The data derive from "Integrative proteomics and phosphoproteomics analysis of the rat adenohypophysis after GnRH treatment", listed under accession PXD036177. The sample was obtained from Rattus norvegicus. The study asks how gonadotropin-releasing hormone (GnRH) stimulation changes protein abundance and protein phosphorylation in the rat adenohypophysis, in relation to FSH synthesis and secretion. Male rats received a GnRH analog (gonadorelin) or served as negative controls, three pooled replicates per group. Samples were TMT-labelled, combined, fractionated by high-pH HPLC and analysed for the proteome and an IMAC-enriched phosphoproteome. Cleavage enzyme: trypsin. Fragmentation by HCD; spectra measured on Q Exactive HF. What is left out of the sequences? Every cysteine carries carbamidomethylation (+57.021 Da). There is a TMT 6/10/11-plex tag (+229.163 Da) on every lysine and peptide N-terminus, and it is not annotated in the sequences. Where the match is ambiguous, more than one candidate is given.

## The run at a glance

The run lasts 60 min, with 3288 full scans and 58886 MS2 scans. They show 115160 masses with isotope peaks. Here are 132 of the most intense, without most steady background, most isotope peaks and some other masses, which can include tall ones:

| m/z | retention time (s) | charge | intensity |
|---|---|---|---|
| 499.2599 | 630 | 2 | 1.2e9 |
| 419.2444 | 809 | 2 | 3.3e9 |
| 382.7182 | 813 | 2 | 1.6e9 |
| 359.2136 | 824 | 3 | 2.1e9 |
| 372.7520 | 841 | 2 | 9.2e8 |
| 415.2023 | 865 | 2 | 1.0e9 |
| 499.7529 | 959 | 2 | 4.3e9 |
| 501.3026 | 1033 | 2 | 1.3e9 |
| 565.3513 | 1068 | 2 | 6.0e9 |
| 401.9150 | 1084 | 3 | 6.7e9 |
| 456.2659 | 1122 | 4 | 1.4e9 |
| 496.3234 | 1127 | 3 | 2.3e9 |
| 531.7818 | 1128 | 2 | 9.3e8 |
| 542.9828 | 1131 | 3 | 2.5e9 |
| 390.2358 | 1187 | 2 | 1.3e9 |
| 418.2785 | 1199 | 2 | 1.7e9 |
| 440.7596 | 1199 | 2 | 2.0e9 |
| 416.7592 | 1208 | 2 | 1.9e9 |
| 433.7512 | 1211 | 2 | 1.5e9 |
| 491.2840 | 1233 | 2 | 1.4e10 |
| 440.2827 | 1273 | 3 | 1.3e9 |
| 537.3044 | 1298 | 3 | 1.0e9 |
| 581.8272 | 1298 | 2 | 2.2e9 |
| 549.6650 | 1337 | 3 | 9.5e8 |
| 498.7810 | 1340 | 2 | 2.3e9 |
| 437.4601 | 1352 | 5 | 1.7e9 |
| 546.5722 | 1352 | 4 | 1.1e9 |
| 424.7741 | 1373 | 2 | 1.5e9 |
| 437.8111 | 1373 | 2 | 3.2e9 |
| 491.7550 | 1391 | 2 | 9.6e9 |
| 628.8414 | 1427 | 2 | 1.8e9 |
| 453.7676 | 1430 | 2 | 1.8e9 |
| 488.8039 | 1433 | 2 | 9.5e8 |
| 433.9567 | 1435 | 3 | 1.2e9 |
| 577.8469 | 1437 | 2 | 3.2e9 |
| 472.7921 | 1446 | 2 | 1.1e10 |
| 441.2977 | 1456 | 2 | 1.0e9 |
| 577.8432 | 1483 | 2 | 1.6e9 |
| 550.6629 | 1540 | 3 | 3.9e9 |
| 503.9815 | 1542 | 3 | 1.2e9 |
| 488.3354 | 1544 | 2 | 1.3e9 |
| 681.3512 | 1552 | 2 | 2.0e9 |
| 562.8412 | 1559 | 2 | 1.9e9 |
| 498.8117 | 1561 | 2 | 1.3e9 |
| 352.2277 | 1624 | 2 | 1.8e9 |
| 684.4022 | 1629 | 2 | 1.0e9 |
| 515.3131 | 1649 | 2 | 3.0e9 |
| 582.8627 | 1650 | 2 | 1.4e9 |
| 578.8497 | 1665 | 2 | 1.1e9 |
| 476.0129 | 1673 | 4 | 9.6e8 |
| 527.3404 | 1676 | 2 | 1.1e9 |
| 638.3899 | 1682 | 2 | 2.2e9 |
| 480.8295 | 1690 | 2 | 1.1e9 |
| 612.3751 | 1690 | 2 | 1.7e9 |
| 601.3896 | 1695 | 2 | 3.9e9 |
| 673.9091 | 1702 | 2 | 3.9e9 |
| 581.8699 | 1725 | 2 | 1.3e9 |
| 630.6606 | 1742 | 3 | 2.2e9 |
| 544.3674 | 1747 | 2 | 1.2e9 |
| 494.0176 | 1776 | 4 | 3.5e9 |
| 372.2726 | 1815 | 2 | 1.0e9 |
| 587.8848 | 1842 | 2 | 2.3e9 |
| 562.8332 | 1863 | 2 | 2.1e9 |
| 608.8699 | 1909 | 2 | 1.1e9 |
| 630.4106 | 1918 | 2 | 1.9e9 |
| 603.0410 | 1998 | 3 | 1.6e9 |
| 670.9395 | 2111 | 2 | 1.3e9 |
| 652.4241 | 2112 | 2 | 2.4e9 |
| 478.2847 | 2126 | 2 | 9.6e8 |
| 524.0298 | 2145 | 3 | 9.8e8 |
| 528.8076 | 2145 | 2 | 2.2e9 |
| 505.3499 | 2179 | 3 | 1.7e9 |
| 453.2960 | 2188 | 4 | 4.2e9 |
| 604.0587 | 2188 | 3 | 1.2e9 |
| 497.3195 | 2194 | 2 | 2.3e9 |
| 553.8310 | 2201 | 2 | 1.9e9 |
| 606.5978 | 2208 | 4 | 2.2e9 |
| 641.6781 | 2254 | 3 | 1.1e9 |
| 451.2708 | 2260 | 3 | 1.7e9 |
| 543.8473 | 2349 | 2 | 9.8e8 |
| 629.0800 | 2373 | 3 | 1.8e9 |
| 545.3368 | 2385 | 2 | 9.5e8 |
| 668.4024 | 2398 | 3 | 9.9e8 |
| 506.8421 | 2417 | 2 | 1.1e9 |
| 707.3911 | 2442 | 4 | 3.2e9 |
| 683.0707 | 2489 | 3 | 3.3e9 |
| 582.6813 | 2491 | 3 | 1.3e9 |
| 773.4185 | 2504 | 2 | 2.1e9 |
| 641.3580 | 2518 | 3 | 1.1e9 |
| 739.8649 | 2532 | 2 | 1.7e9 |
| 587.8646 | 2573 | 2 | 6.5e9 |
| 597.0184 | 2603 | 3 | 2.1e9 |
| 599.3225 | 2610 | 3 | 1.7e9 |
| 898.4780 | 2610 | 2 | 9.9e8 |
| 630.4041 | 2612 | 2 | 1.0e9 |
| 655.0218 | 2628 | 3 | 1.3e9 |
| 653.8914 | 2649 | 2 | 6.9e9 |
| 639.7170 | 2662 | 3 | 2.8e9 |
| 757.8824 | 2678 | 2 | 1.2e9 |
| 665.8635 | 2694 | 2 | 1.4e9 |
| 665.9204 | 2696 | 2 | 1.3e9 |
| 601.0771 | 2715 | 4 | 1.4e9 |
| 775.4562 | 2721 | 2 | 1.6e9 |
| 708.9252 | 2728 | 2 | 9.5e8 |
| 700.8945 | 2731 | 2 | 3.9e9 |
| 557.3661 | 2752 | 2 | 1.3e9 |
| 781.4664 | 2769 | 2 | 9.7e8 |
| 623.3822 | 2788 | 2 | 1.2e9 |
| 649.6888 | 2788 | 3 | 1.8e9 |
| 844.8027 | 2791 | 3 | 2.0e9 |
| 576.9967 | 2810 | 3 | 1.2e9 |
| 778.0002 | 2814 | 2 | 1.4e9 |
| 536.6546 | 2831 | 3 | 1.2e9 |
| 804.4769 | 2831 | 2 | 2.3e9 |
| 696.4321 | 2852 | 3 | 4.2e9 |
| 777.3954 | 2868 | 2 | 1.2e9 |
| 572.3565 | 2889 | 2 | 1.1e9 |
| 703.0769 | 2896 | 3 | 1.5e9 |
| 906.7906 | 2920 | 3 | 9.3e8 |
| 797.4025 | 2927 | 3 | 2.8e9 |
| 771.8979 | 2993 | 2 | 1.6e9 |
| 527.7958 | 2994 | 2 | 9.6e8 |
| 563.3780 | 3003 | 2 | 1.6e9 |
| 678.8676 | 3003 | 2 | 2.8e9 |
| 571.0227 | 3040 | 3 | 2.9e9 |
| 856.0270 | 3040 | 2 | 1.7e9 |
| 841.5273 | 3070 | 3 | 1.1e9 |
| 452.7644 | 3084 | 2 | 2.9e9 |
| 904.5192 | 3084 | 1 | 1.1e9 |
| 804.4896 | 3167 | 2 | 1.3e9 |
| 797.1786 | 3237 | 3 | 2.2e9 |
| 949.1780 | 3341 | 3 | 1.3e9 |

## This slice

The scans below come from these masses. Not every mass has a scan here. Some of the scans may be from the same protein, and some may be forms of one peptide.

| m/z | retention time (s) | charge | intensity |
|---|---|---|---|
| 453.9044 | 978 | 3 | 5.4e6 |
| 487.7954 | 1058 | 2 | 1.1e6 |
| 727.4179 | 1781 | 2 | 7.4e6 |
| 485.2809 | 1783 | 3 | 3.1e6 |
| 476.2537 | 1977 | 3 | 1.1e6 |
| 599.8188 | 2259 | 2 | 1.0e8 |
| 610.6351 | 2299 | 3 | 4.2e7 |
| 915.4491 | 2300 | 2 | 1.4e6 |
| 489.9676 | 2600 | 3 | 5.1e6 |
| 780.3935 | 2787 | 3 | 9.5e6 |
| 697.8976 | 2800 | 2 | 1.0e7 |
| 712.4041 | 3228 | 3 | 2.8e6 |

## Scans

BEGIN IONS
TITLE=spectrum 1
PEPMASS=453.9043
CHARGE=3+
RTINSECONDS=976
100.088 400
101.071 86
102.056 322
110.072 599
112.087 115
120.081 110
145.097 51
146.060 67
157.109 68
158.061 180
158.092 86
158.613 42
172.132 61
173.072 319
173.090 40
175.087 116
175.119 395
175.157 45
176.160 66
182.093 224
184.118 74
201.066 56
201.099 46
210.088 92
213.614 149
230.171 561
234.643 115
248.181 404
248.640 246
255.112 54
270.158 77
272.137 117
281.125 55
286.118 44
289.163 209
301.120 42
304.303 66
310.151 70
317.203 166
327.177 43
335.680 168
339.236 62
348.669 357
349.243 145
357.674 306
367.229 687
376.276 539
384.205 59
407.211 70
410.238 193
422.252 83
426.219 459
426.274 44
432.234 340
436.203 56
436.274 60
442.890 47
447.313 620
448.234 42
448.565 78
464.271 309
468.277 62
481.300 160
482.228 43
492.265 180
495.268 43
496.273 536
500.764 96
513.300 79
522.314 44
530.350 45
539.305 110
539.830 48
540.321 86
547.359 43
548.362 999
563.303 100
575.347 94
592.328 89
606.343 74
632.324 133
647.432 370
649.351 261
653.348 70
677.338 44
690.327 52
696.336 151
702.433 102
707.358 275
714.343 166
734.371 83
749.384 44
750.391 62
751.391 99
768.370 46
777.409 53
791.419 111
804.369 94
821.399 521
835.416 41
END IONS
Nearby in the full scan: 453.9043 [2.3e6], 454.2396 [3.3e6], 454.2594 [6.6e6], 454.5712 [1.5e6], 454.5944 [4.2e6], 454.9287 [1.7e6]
Peak labels:
| m/z | ion |
|---|---|
| 175.119 | y1 |
| 289.163 | y2 |
| 426.219 | y3 |
| 213.614 | y3++ |
| 539.305 | y4 |
| 270.158 | y4++ |
| 653.348 | y5 |
| 327.177 | y5++ |
| 768.370 | y6 |
| 317.203 | b1 |
| 464.271 | b2 |
| 592.328 | b3 |
| 707.358 | b4 |
| 821.399 | b5 |
| 157.109 | y1-H2O |
| 158.092 | y1-NH3 |
| 272.137 | y2-NH3 |
| 690.327 | b4-NH3 |
| 804.369 | b5-NH3 |
| 436.274 | a2 |
| 448.234 | parent-NH3+++ |
| 101.071 | Q immonium |
| 110.072 | H immonium |
| 112.087 | R-NH3 immonium |
| 120.081 | F immonium |
| 230.171 | whole tag |
Peptide call: SFQDNLHNR (very strong, 99%)

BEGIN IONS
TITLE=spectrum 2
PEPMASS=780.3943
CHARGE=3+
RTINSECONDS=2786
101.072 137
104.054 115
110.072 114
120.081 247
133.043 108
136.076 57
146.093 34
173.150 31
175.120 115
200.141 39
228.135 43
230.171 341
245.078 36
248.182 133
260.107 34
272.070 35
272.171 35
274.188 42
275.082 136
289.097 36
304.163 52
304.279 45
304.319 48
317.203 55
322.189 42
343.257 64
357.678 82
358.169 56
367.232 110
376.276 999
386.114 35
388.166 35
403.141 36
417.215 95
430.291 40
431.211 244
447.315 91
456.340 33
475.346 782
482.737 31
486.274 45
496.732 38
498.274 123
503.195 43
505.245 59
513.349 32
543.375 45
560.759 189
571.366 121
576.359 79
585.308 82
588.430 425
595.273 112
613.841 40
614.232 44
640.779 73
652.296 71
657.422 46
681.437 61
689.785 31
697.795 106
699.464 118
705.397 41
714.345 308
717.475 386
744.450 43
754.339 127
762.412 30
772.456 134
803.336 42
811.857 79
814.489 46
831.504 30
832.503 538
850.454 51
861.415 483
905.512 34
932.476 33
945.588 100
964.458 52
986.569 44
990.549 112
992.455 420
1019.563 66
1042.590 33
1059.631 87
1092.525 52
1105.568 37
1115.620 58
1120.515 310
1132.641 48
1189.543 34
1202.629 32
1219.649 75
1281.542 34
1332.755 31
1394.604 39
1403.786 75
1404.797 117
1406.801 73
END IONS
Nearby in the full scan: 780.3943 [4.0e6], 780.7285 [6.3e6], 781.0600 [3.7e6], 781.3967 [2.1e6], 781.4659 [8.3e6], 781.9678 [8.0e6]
Peak labels:
| m/z | ion |
|---|---|
| 376.276 | y1 |
| 475.346 | y2 |
| 588.430 | y3 |
| 717.475 | y4 |
| 832.503 | y5 |
| 945.588 | y6 |
| 1059.631 | y7 |
| 1219.649 | y8 |
| 367.232 | b1 |
| 498.274 | b2 |
| 585.308 | b3 |
| 714.345 | b4 |
| 357.678 | b4++ |
| 861.415 | b5 |
| 431.211 | b5++ |
| 992.455 | b6 |
| 496.732 | b6++ |
| 1120.515 | b7 |
| 560.759 | b7++ |
| 640.779 | b8++ |
| 1394.604 | b9 |
| 697.795 | b9++ |
| 754.339 | b10++ |
| 811.857 | b11++ |
| 699.464 | y4-H2O |
| 814.489 | y5-H2O |
| 1042.590 | y7-NH3 |
| 1202.629 | y8-NH3 |
| 803.336 | b11-NH3++ |
| 964.458 | a6 |
| 1092.525 | a7 |
| 200.141 | internal-NL-CO |
| 228.135 | internal-NL |
| 245.078 | internal-DE |
| 260.107 | internal-MQ |
| 275.082 | internal-CN |
| 289.097 | internal-QC |
| 388.166 | internal-CNL |
| 403.141 | internal-QCN |
| 503.195 | internal-CNLD |
| 101.072 | Q immonium |
| 104.054 | M immonium |
| 110.072 | H immonium |
| 120.081 | F immonium |
| 133.043 | C(cam) immonium |
| 230.171 | whole tag |
Peptide call: HMSEFMQCNLDELVK (very strong, 99%)

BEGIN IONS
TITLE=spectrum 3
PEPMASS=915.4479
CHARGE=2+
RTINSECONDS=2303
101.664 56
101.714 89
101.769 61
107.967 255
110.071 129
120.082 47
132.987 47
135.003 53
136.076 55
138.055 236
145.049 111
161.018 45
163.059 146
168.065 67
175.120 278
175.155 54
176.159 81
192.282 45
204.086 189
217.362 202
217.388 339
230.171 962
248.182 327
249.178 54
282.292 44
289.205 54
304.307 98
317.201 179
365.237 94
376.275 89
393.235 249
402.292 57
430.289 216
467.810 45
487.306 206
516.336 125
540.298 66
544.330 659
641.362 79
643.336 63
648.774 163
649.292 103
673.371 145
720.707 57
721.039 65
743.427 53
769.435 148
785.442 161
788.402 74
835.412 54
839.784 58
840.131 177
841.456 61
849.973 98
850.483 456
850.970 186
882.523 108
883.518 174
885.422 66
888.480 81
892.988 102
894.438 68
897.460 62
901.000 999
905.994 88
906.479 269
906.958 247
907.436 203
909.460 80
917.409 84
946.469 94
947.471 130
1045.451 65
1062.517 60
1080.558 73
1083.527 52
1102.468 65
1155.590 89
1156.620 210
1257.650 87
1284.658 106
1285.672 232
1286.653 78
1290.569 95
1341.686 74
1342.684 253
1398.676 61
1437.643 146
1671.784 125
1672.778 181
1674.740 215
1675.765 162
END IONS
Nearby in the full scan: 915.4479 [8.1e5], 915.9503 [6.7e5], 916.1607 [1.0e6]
Peak labels:
| m/z | ion |
|---|---|
| 175.120 | y1 |
| 785.442 | y7 |
| 1290.569 | y11 |
| 1437.643 | y12 |
| 393.235 | b1 |
| 540.298 | b2 |
| 641.362 | b3 |
| 1045.451 | b6 |
| 1102.468 | b7 |
| 648.774 | b9++ |
| 897.460 | y8-NH3 |
| 365.237 | a1 |
| 110.071 | H immonium |
| 120.082 | F immonium |
| 136.076 | Y immonium |
| 230.171 | whole tag |
Peptide call: YFTCDEGHGIFVR (strong, 90%)

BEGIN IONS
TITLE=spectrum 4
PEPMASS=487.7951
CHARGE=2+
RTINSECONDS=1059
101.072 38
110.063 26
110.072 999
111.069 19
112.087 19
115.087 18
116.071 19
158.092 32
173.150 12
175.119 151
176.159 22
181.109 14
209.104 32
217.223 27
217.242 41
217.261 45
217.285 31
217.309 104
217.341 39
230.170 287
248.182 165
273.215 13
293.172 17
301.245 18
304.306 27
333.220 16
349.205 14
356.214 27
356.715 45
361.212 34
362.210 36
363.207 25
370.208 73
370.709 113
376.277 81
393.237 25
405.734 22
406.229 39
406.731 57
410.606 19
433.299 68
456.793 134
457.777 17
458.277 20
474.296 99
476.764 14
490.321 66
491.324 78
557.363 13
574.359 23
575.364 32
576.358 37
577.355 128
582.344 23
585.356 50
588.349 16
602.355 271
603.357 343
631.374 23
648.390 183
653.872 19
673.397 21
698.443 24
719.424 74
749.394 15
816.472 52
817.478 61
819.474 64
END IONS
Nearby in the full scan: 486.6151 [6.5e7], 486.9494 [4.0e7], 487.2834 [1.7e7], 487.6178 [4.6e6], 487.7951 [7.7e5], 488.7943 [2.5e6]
Peak labels: none
Peptide call: unknown

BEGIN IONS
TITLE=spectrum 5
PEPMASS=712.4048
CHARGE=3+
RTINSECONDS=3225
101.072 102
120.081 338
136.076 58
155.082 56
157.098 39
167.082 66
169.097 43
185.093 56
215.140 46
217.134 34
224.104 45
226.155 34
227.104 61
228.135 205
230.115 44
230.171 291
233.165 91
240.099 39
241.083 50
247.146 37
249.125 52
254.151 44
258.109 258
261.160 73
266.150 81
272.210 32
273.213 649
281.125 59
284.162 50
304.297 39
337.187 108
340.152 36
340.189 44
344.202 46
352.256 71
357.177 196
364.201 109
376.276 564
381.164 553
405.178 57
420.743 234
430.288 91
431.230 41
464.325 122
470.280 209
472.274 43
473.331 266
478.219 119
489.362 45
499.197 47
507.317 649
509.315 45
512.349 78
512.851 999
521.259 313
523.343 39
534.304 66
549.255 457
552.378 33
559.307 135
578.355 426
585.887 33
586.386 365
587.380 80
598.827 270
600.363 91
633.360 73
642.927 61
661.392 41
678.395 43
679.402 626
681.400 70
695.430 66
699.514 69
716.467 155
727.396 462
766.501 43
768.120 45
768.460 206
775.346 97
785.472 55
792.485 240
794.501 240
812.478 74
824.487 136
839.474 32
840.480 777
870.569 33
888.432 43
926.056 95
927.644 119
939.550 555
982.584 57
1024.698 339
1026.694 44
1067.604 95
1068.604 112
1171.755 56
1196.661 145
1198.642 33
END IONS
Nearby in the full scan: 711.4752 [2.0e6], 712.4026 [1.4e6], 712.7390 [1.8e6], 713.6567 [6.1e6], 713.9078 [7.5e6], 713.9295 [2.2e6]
Peak labels:
| m/z | ion |
|---|---|
| 376.276 | y1 |
| 507.317 | y2 |
| 578.355 | y3 |
| 679.402 | y4 |
| 792.485 | y5 |
| 470.280 | y6++ |
| 1068.604 | y7 |
| 598.827 | y8++ |
| 472.274 | b2 |
| 559.307 | b3 |
| 727.396 | b5 |
| 840.480 | b6 |
| 939.550 | b7 |
| 1067.604 | b8 |
| 1196.661 | b9 |
| 661.392 | y4-H2O |
| 357.177 | internal-VQE |
| 405.178 | internal-QEF |
| 101.072 | Q immonium |
| 120.081 | F immonium |
| 230.171 | whole tag |
Peptide call: NQSPAIVQEFLTAMK (very strong, 99%)

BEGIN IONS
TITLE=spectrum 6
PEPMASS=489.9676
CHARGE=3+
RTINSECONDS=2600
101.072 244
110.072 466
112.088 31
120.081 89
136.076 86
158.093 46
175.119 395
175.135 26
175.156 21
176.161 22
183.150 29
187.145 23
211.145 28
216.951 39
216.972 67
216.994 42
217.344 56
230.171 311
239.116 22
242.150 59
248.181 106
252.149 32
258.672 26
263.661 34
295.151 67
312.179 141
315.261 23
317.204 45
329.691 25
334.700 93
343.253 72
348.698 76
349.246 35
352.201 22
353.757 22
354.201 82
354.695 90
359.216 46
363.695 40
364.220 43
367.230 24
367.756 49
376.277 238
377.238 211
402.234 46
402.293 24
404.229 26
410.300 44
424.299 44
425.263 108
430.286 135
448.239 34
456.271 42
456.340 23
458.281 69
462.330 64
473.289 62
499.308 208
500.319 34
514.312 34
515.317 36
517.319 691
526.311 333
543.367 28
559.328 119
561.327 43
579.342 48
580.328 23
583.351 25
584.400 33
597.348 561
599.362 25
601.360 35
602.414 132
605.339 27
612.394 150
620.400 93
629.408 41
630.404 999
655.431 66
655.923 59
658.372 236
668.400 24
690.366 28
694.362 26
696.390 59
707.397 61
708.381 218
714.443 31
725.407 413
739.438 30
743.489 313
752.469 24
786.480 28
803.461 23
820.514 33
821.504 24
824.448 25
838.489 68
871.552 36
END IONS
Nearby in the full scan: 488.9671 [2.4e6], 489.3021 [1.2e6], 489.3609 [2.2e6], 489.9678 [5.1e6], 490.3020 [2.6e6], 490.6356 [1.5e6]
Peak labels:
| m/z | ion |
|---|---|
| 175.119 | y1 |
| 312.179 | y2 |
| 425.263 | y3 |
| 526.311 | y4 |
| 263.661 | y4++ |
| 597.348 | y5 |
| 725.407 | y6 |
| 838.489 | y7 |
| 317.204 | b1 |
| 430.286 | b2 |
| 517.319 | b3 |
| 630.404 | b4 |
| 743.489 | b5 |
| 871.552 | b6 |
| 158.093 | y1-NH3 |
| 295.151 | y2-NH3 |
| 579.342 | y5-H2O |
| 580.328 | y5-NH3 |
| 707.397 | y6-H2O |
| 708.381 | y6-NH3 |
| 354.201 | y6-H2O++ |
| 354.695 | y6-NH3++ |
| 499.308 | b3-H2O |
| 612.394 | b4-H2O |
| 402.293 | a2 |
| 602.414 | a4 |
| 242.150 | internal-LQ |
| 352.201 | internal-TLH |
| 101.072 | Q immonium |
| 110.072 | H immonium |
| 112.088 | R-NH3 immonium |
| 230.171 | whole tag |
Peptide call: SLSLLQATLHR (very strong, 99%)

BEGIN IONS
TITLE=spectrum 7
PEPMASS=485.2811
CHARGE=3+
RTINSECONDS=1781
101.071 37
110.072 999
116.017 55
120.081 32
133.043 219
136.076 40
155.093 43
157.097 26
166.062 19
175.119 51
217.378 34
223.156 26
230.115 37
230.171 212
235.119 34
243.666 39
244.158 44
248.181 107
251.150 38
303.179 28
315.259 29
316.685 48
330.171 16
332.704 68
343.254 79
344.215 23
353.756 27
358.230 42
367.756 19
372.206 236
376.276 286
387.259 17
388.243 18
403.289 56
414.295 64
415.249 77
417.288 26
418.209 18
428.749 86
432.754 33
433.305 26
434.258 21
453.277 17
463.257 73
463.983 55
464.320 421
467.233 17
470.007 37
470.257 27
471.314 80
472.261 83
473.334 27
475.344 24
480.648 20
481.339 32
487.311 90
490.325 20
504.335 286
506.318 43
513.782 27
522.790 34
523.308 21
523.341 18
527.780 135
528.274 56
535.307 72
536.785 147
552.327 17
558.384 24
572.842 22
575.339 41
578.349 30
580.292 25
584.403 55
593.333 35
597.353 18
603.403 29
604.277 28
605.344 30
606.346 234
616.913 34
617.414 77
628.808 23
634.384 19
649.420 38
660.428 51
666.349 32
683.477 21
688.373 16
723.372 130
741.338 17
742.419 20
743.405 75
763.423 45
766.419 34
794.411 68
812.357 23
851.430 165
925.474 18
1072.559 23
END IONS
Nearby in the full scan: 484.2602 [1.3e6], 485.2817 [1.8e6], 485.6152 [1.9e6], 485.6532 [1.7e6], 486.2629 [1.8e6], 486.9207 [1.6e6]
Peak labels:
| m/z | ion |
|---|---|
| 376.276 | y1 |
| 504.335 | y2 |
| 603.403 | y3 |
| 660.428 | y4 |
| 343.254 | b1 |
| 506.318 | b2 |
| 666.349 | b3 |
| 723.372 | b4 |
| 794.411 | b5 |
| 851.430 | b6 |
| 487.311 | y2-NH3 |
| 244.158 | y2-NH3++ |
| 315.259 | a1 |
| 101.071 | Q immonium |
| 133.043 | C(cam) immonium |
| 136.076 | Y immonium |
| 230.171 | whole tag |
Peptide call: IYCGAGVQK (very strong, 99%)

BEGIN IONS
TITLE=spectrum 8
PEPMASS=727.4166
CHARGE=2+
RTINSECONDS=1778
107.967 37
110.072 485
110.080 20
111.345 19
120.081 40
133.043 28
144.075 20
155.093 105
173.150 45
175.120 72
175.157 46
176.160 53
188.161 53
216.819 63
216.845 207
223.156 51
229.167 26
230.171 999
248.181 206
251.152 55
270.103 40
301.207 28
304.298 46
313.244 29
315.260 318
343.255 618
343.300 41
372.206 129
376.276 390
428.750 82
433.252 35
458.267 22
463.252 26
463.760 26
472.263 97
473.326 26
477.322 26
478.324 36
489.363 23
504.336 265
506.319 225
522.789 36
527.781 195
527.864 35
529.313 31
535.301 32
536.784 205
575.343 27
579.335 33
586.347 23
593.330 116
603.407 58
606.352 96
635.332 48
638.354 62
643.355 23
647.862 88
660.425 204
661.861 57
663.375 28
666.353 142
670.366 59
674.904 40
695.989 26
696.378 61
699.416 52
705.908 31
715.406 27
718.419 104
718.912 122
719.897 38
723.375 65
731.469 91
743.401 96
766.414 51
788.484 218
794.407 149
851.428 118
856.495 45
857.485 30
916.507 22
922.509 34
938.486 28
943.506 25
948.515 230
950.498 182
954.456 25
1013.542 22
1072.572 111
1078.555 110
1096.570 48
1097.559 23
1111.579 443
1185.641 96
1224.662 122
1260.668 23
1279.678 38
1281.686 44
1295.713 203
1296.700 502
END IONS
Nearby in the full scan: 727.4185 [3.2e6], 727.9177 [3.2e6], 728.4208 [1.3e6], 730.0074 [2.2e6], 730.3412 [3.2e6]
The same neutral mass as scan 7, in a different charge state and at about the same time. Shared peaks include that scan's b3, b4, b5, b6, y1, y2, y3 and y4.
Peak labels:
| m/z | ion |
|---|---|
| 376.276 | y1 |
| 504.336 | y2 |
| 603.407 | y3 |
| 660.425 | y4 |
| 731.469 | y5 |
| 788.484 | y6 |
| 948.515 | y7 |
| 1111.579 | y8 |
| 343.255 | b1 |
| 506.319 | b2 |
| 666.353 | b3 |
| 723.375 | b4 |
| 794.407 | b5 |
| 851.428 | b6 |
| 950.498 | b7 |
| 1078.555 | b8 |
| 315.260 | a1 |
| 478.324 | a2 |
| 638.354 | a3 |
| 766.414 | a5 |
| 922.509 | a7 |
| 133.043 | C(cam) immonium |
| 230.171 | whole tag |
Peptide call: IYCGAGVQK (very strong, 99%)

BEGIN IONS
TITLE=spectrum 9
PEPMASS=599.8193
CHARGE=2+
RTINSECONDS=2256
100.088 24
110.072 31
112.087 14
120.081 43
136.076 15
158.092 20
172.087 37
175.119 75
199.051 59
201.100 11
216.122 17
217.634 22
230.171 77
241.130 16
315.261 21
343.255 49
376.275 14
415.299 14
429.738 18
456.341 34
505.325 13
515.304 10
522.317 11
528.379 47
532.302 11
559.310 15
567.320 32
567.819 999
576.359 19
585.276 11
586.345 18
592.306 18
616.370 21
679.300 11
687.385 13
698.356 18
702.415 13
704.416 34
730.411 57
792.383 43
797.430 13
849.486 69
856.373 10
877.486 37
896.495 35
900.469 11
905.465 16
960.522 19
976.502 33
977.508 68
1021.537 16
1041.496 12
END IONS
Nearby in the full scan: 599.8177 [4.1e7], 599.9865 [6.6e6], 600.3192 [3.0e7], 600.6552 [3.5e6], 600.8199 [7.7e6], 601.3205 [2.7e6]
Peak labels:
| m/z | ion |
|---|---|
| 175.119 | y1 |
| 856.373 | y6 |
| 343.255 | b1 |
| 456.341 | b2 |
| 616.370 | b3 |
| 730.411 | b4 |
| 877.486 | b5 |
| 158.092 | y1-NH3 |
| 679.300 | y5-CH4SO |
| 792.383 | y6-CH4SO |
| 960.522 | b6-CH4SO |
| 315.261 | a1 |
| 702.415 | a4 |
| 849.486 | a5 |
| 567.819 | parent-CH4SO++ |
| 112.087 | R-NH3 immonium |
| 120.081 | F immonium |
| 230.171 | whole tag |
Peptide call: LLCNFM(ox)R (very strong, 99%)

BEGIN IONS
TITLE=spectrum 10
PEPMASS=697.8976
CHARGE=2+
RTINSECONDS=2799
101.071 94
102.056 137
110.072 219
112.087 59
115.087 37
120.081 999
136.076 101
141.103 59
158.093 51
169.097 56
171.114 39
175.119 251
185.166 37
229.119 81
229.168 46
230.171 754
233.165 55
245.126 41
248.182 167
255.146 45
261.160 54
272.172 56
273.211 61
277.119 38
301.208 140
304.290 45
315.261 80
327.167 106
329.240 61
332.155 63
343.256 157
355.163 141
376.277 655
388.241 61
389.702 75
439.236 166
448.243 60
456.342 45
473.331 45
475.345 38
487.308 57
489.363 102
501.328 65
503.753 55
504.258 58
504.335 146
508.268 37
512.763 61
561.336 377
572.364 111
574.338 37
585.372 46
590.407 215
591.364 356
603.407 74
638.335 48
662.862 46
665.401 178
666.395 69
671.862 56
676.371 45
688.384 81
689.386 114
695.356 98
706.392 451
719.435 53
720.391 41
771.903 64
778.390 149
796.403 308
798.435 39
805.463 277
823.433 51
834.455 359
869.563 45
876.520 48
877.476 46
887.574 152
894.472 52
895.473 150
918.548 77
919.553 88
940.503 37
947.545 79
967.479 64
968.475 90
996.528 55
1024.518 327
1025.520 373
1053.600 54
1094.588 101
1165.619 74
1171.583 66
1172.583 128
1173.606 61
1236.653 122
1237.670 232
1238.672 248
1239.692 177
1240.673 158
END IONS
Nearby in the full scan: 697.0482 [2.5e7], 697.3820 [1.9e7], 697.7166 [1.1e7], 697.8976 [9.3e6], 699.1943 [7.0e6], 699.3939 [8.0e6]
Peak labels:
| m/z | ion |
|---|---|
| 175.119 | y1 |
| 561.336 | y5 |
| 676.371 | y6 |
| 823.433 | y7 |
| 894.472 | y8 |
| 1094.588 | y10 |
| 301.208 | b1 |
| 388.241 | b2 |
| 501.328 | b3 |
| 572.364 | b4 |
| 719.435 | b5 |
| 834.455 | b6 |
| 947.545 | b7 |
| 158.093 | y1-NH3 |
| 245.126 | y2-NH3 |
| 332.155 | y3-NH3 |
| 273.211 | a1 |
| 473.331 | a3 |
| 919.553 | a7 |
| 689.386 | parent-NH3++ |
| 112.087 | R-NH3 immonium |
| 120.081 | F immonium |
| 230.171 | whole tag |
Peptide call: ASLAFDLVSSR (very strong, 99%)

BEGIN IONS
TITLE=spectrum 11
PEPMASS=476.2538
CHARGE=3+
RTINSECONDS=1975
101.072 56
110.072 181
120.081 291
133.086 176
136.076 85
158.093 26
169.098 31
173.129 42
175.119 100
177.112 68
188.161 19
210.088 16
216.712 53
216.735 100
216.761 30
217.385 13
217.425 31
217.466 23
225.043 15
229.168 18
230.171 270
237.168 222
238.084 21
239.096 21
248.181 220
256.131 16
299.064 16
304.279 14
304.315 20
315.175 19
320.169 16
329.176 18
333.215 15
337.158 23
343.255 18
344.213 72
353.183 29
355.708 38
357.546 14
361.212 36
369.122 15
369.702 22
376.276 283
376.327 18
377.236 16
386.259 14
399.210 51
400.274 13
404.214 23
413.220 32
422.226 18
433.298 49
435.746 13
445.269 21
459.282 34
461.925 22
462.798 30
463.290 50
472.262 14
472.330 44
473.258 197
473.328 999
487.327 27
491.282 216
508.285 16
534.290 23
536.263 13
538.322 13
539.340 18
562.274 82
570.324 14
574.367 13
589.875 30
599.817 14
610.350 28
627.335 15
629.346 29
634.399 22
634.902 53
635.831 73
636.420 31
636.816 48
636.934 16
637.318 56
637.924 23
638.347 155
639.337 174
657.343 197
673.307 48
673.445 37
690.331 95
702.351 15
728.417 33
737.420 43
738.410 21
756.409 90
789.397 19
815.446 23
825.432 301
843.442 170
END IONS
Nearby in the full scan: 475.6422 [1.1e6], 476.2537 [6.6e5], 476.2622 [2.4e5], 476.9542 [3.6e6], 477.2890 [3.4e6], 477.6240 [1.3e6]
Peak labels:
| m/z | ion |
|---|---|
| 175.119 | y1 |
| 399.210 | y3 |
| 562.274 | y4 |
| 690.331 | y5 |
| 789.397 | y6 |
| 344.213 | b1 |
| 491.282 | b2 |
| 638.347 | b3 |
| 737.420 | b4 |
| 158.093 | y1-NH3 |
| 673.307 | y5-NH3 |
| 337.158 | y5-NH3++ |
| 463.290 | a2 |
| 610.350 | a3 |
| 101.072 | Q immonium |
| 110.072 | H immonium |
| 120.081 | F immonium |
| 136.076 | Y immonium |
| 230.171 | whole tag |
Peptide call: NFFVQYSHR (very strong, 99%)

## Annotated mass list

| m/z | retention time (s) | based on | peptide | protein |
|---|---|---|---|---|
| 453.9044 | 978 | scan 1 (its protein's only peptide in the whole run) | SFQDNLHNR | Zmat5 (rests on one peptide) |
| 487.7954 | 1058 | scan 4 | unknown | - |
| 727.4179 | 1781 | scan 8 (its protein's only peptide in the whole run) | IYCGAGVQK | Pcmtd1 (rests on one peptide) |
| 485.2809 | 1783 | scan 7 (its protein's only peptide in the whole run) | IYCGAGVQK | Pcmtd1 (rests on one peptide) |
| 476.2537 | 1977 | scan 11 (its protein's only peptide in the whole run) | NFFVQYSHR | Lgals9 (rests on one peptide) |
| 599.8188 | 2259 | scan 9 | LLCNFM(ox)R | Psma1 |
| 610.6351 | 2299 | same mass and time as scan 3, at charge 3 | YFTCDEGHGIFVR | Dctn1 |
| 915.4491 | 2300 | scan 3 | YFTCDEGHGIFVR | Dctn1 |
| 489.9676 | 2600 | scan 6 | SLSLLQATLHR | Dctn1 |
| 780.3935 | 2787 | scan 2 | HMSEFMQCNLDELVK | Psma1 |
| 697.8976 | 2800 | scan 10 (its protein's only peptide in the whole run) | ASLAFDLVSSR | Tapt1 (rests on one peptide) |
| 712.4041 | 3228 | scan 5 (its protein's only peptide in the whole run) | NQSPAIVQEFLTAMK | Crcp (rests on one peptide) |

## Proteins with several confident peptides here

- Scans 2 and 9: 2 peptides of Proteasome subunit alpha type-1 (Psma1, P18420). These scans cover residues 83-89 and 175-189 of its 263 residues.
- Scans 3 and 6: 2 peptides of Dynactin subunit 1 (Dctn1, P28023). These scans cover residues 78-90 and 658-668 of its 1280 residues.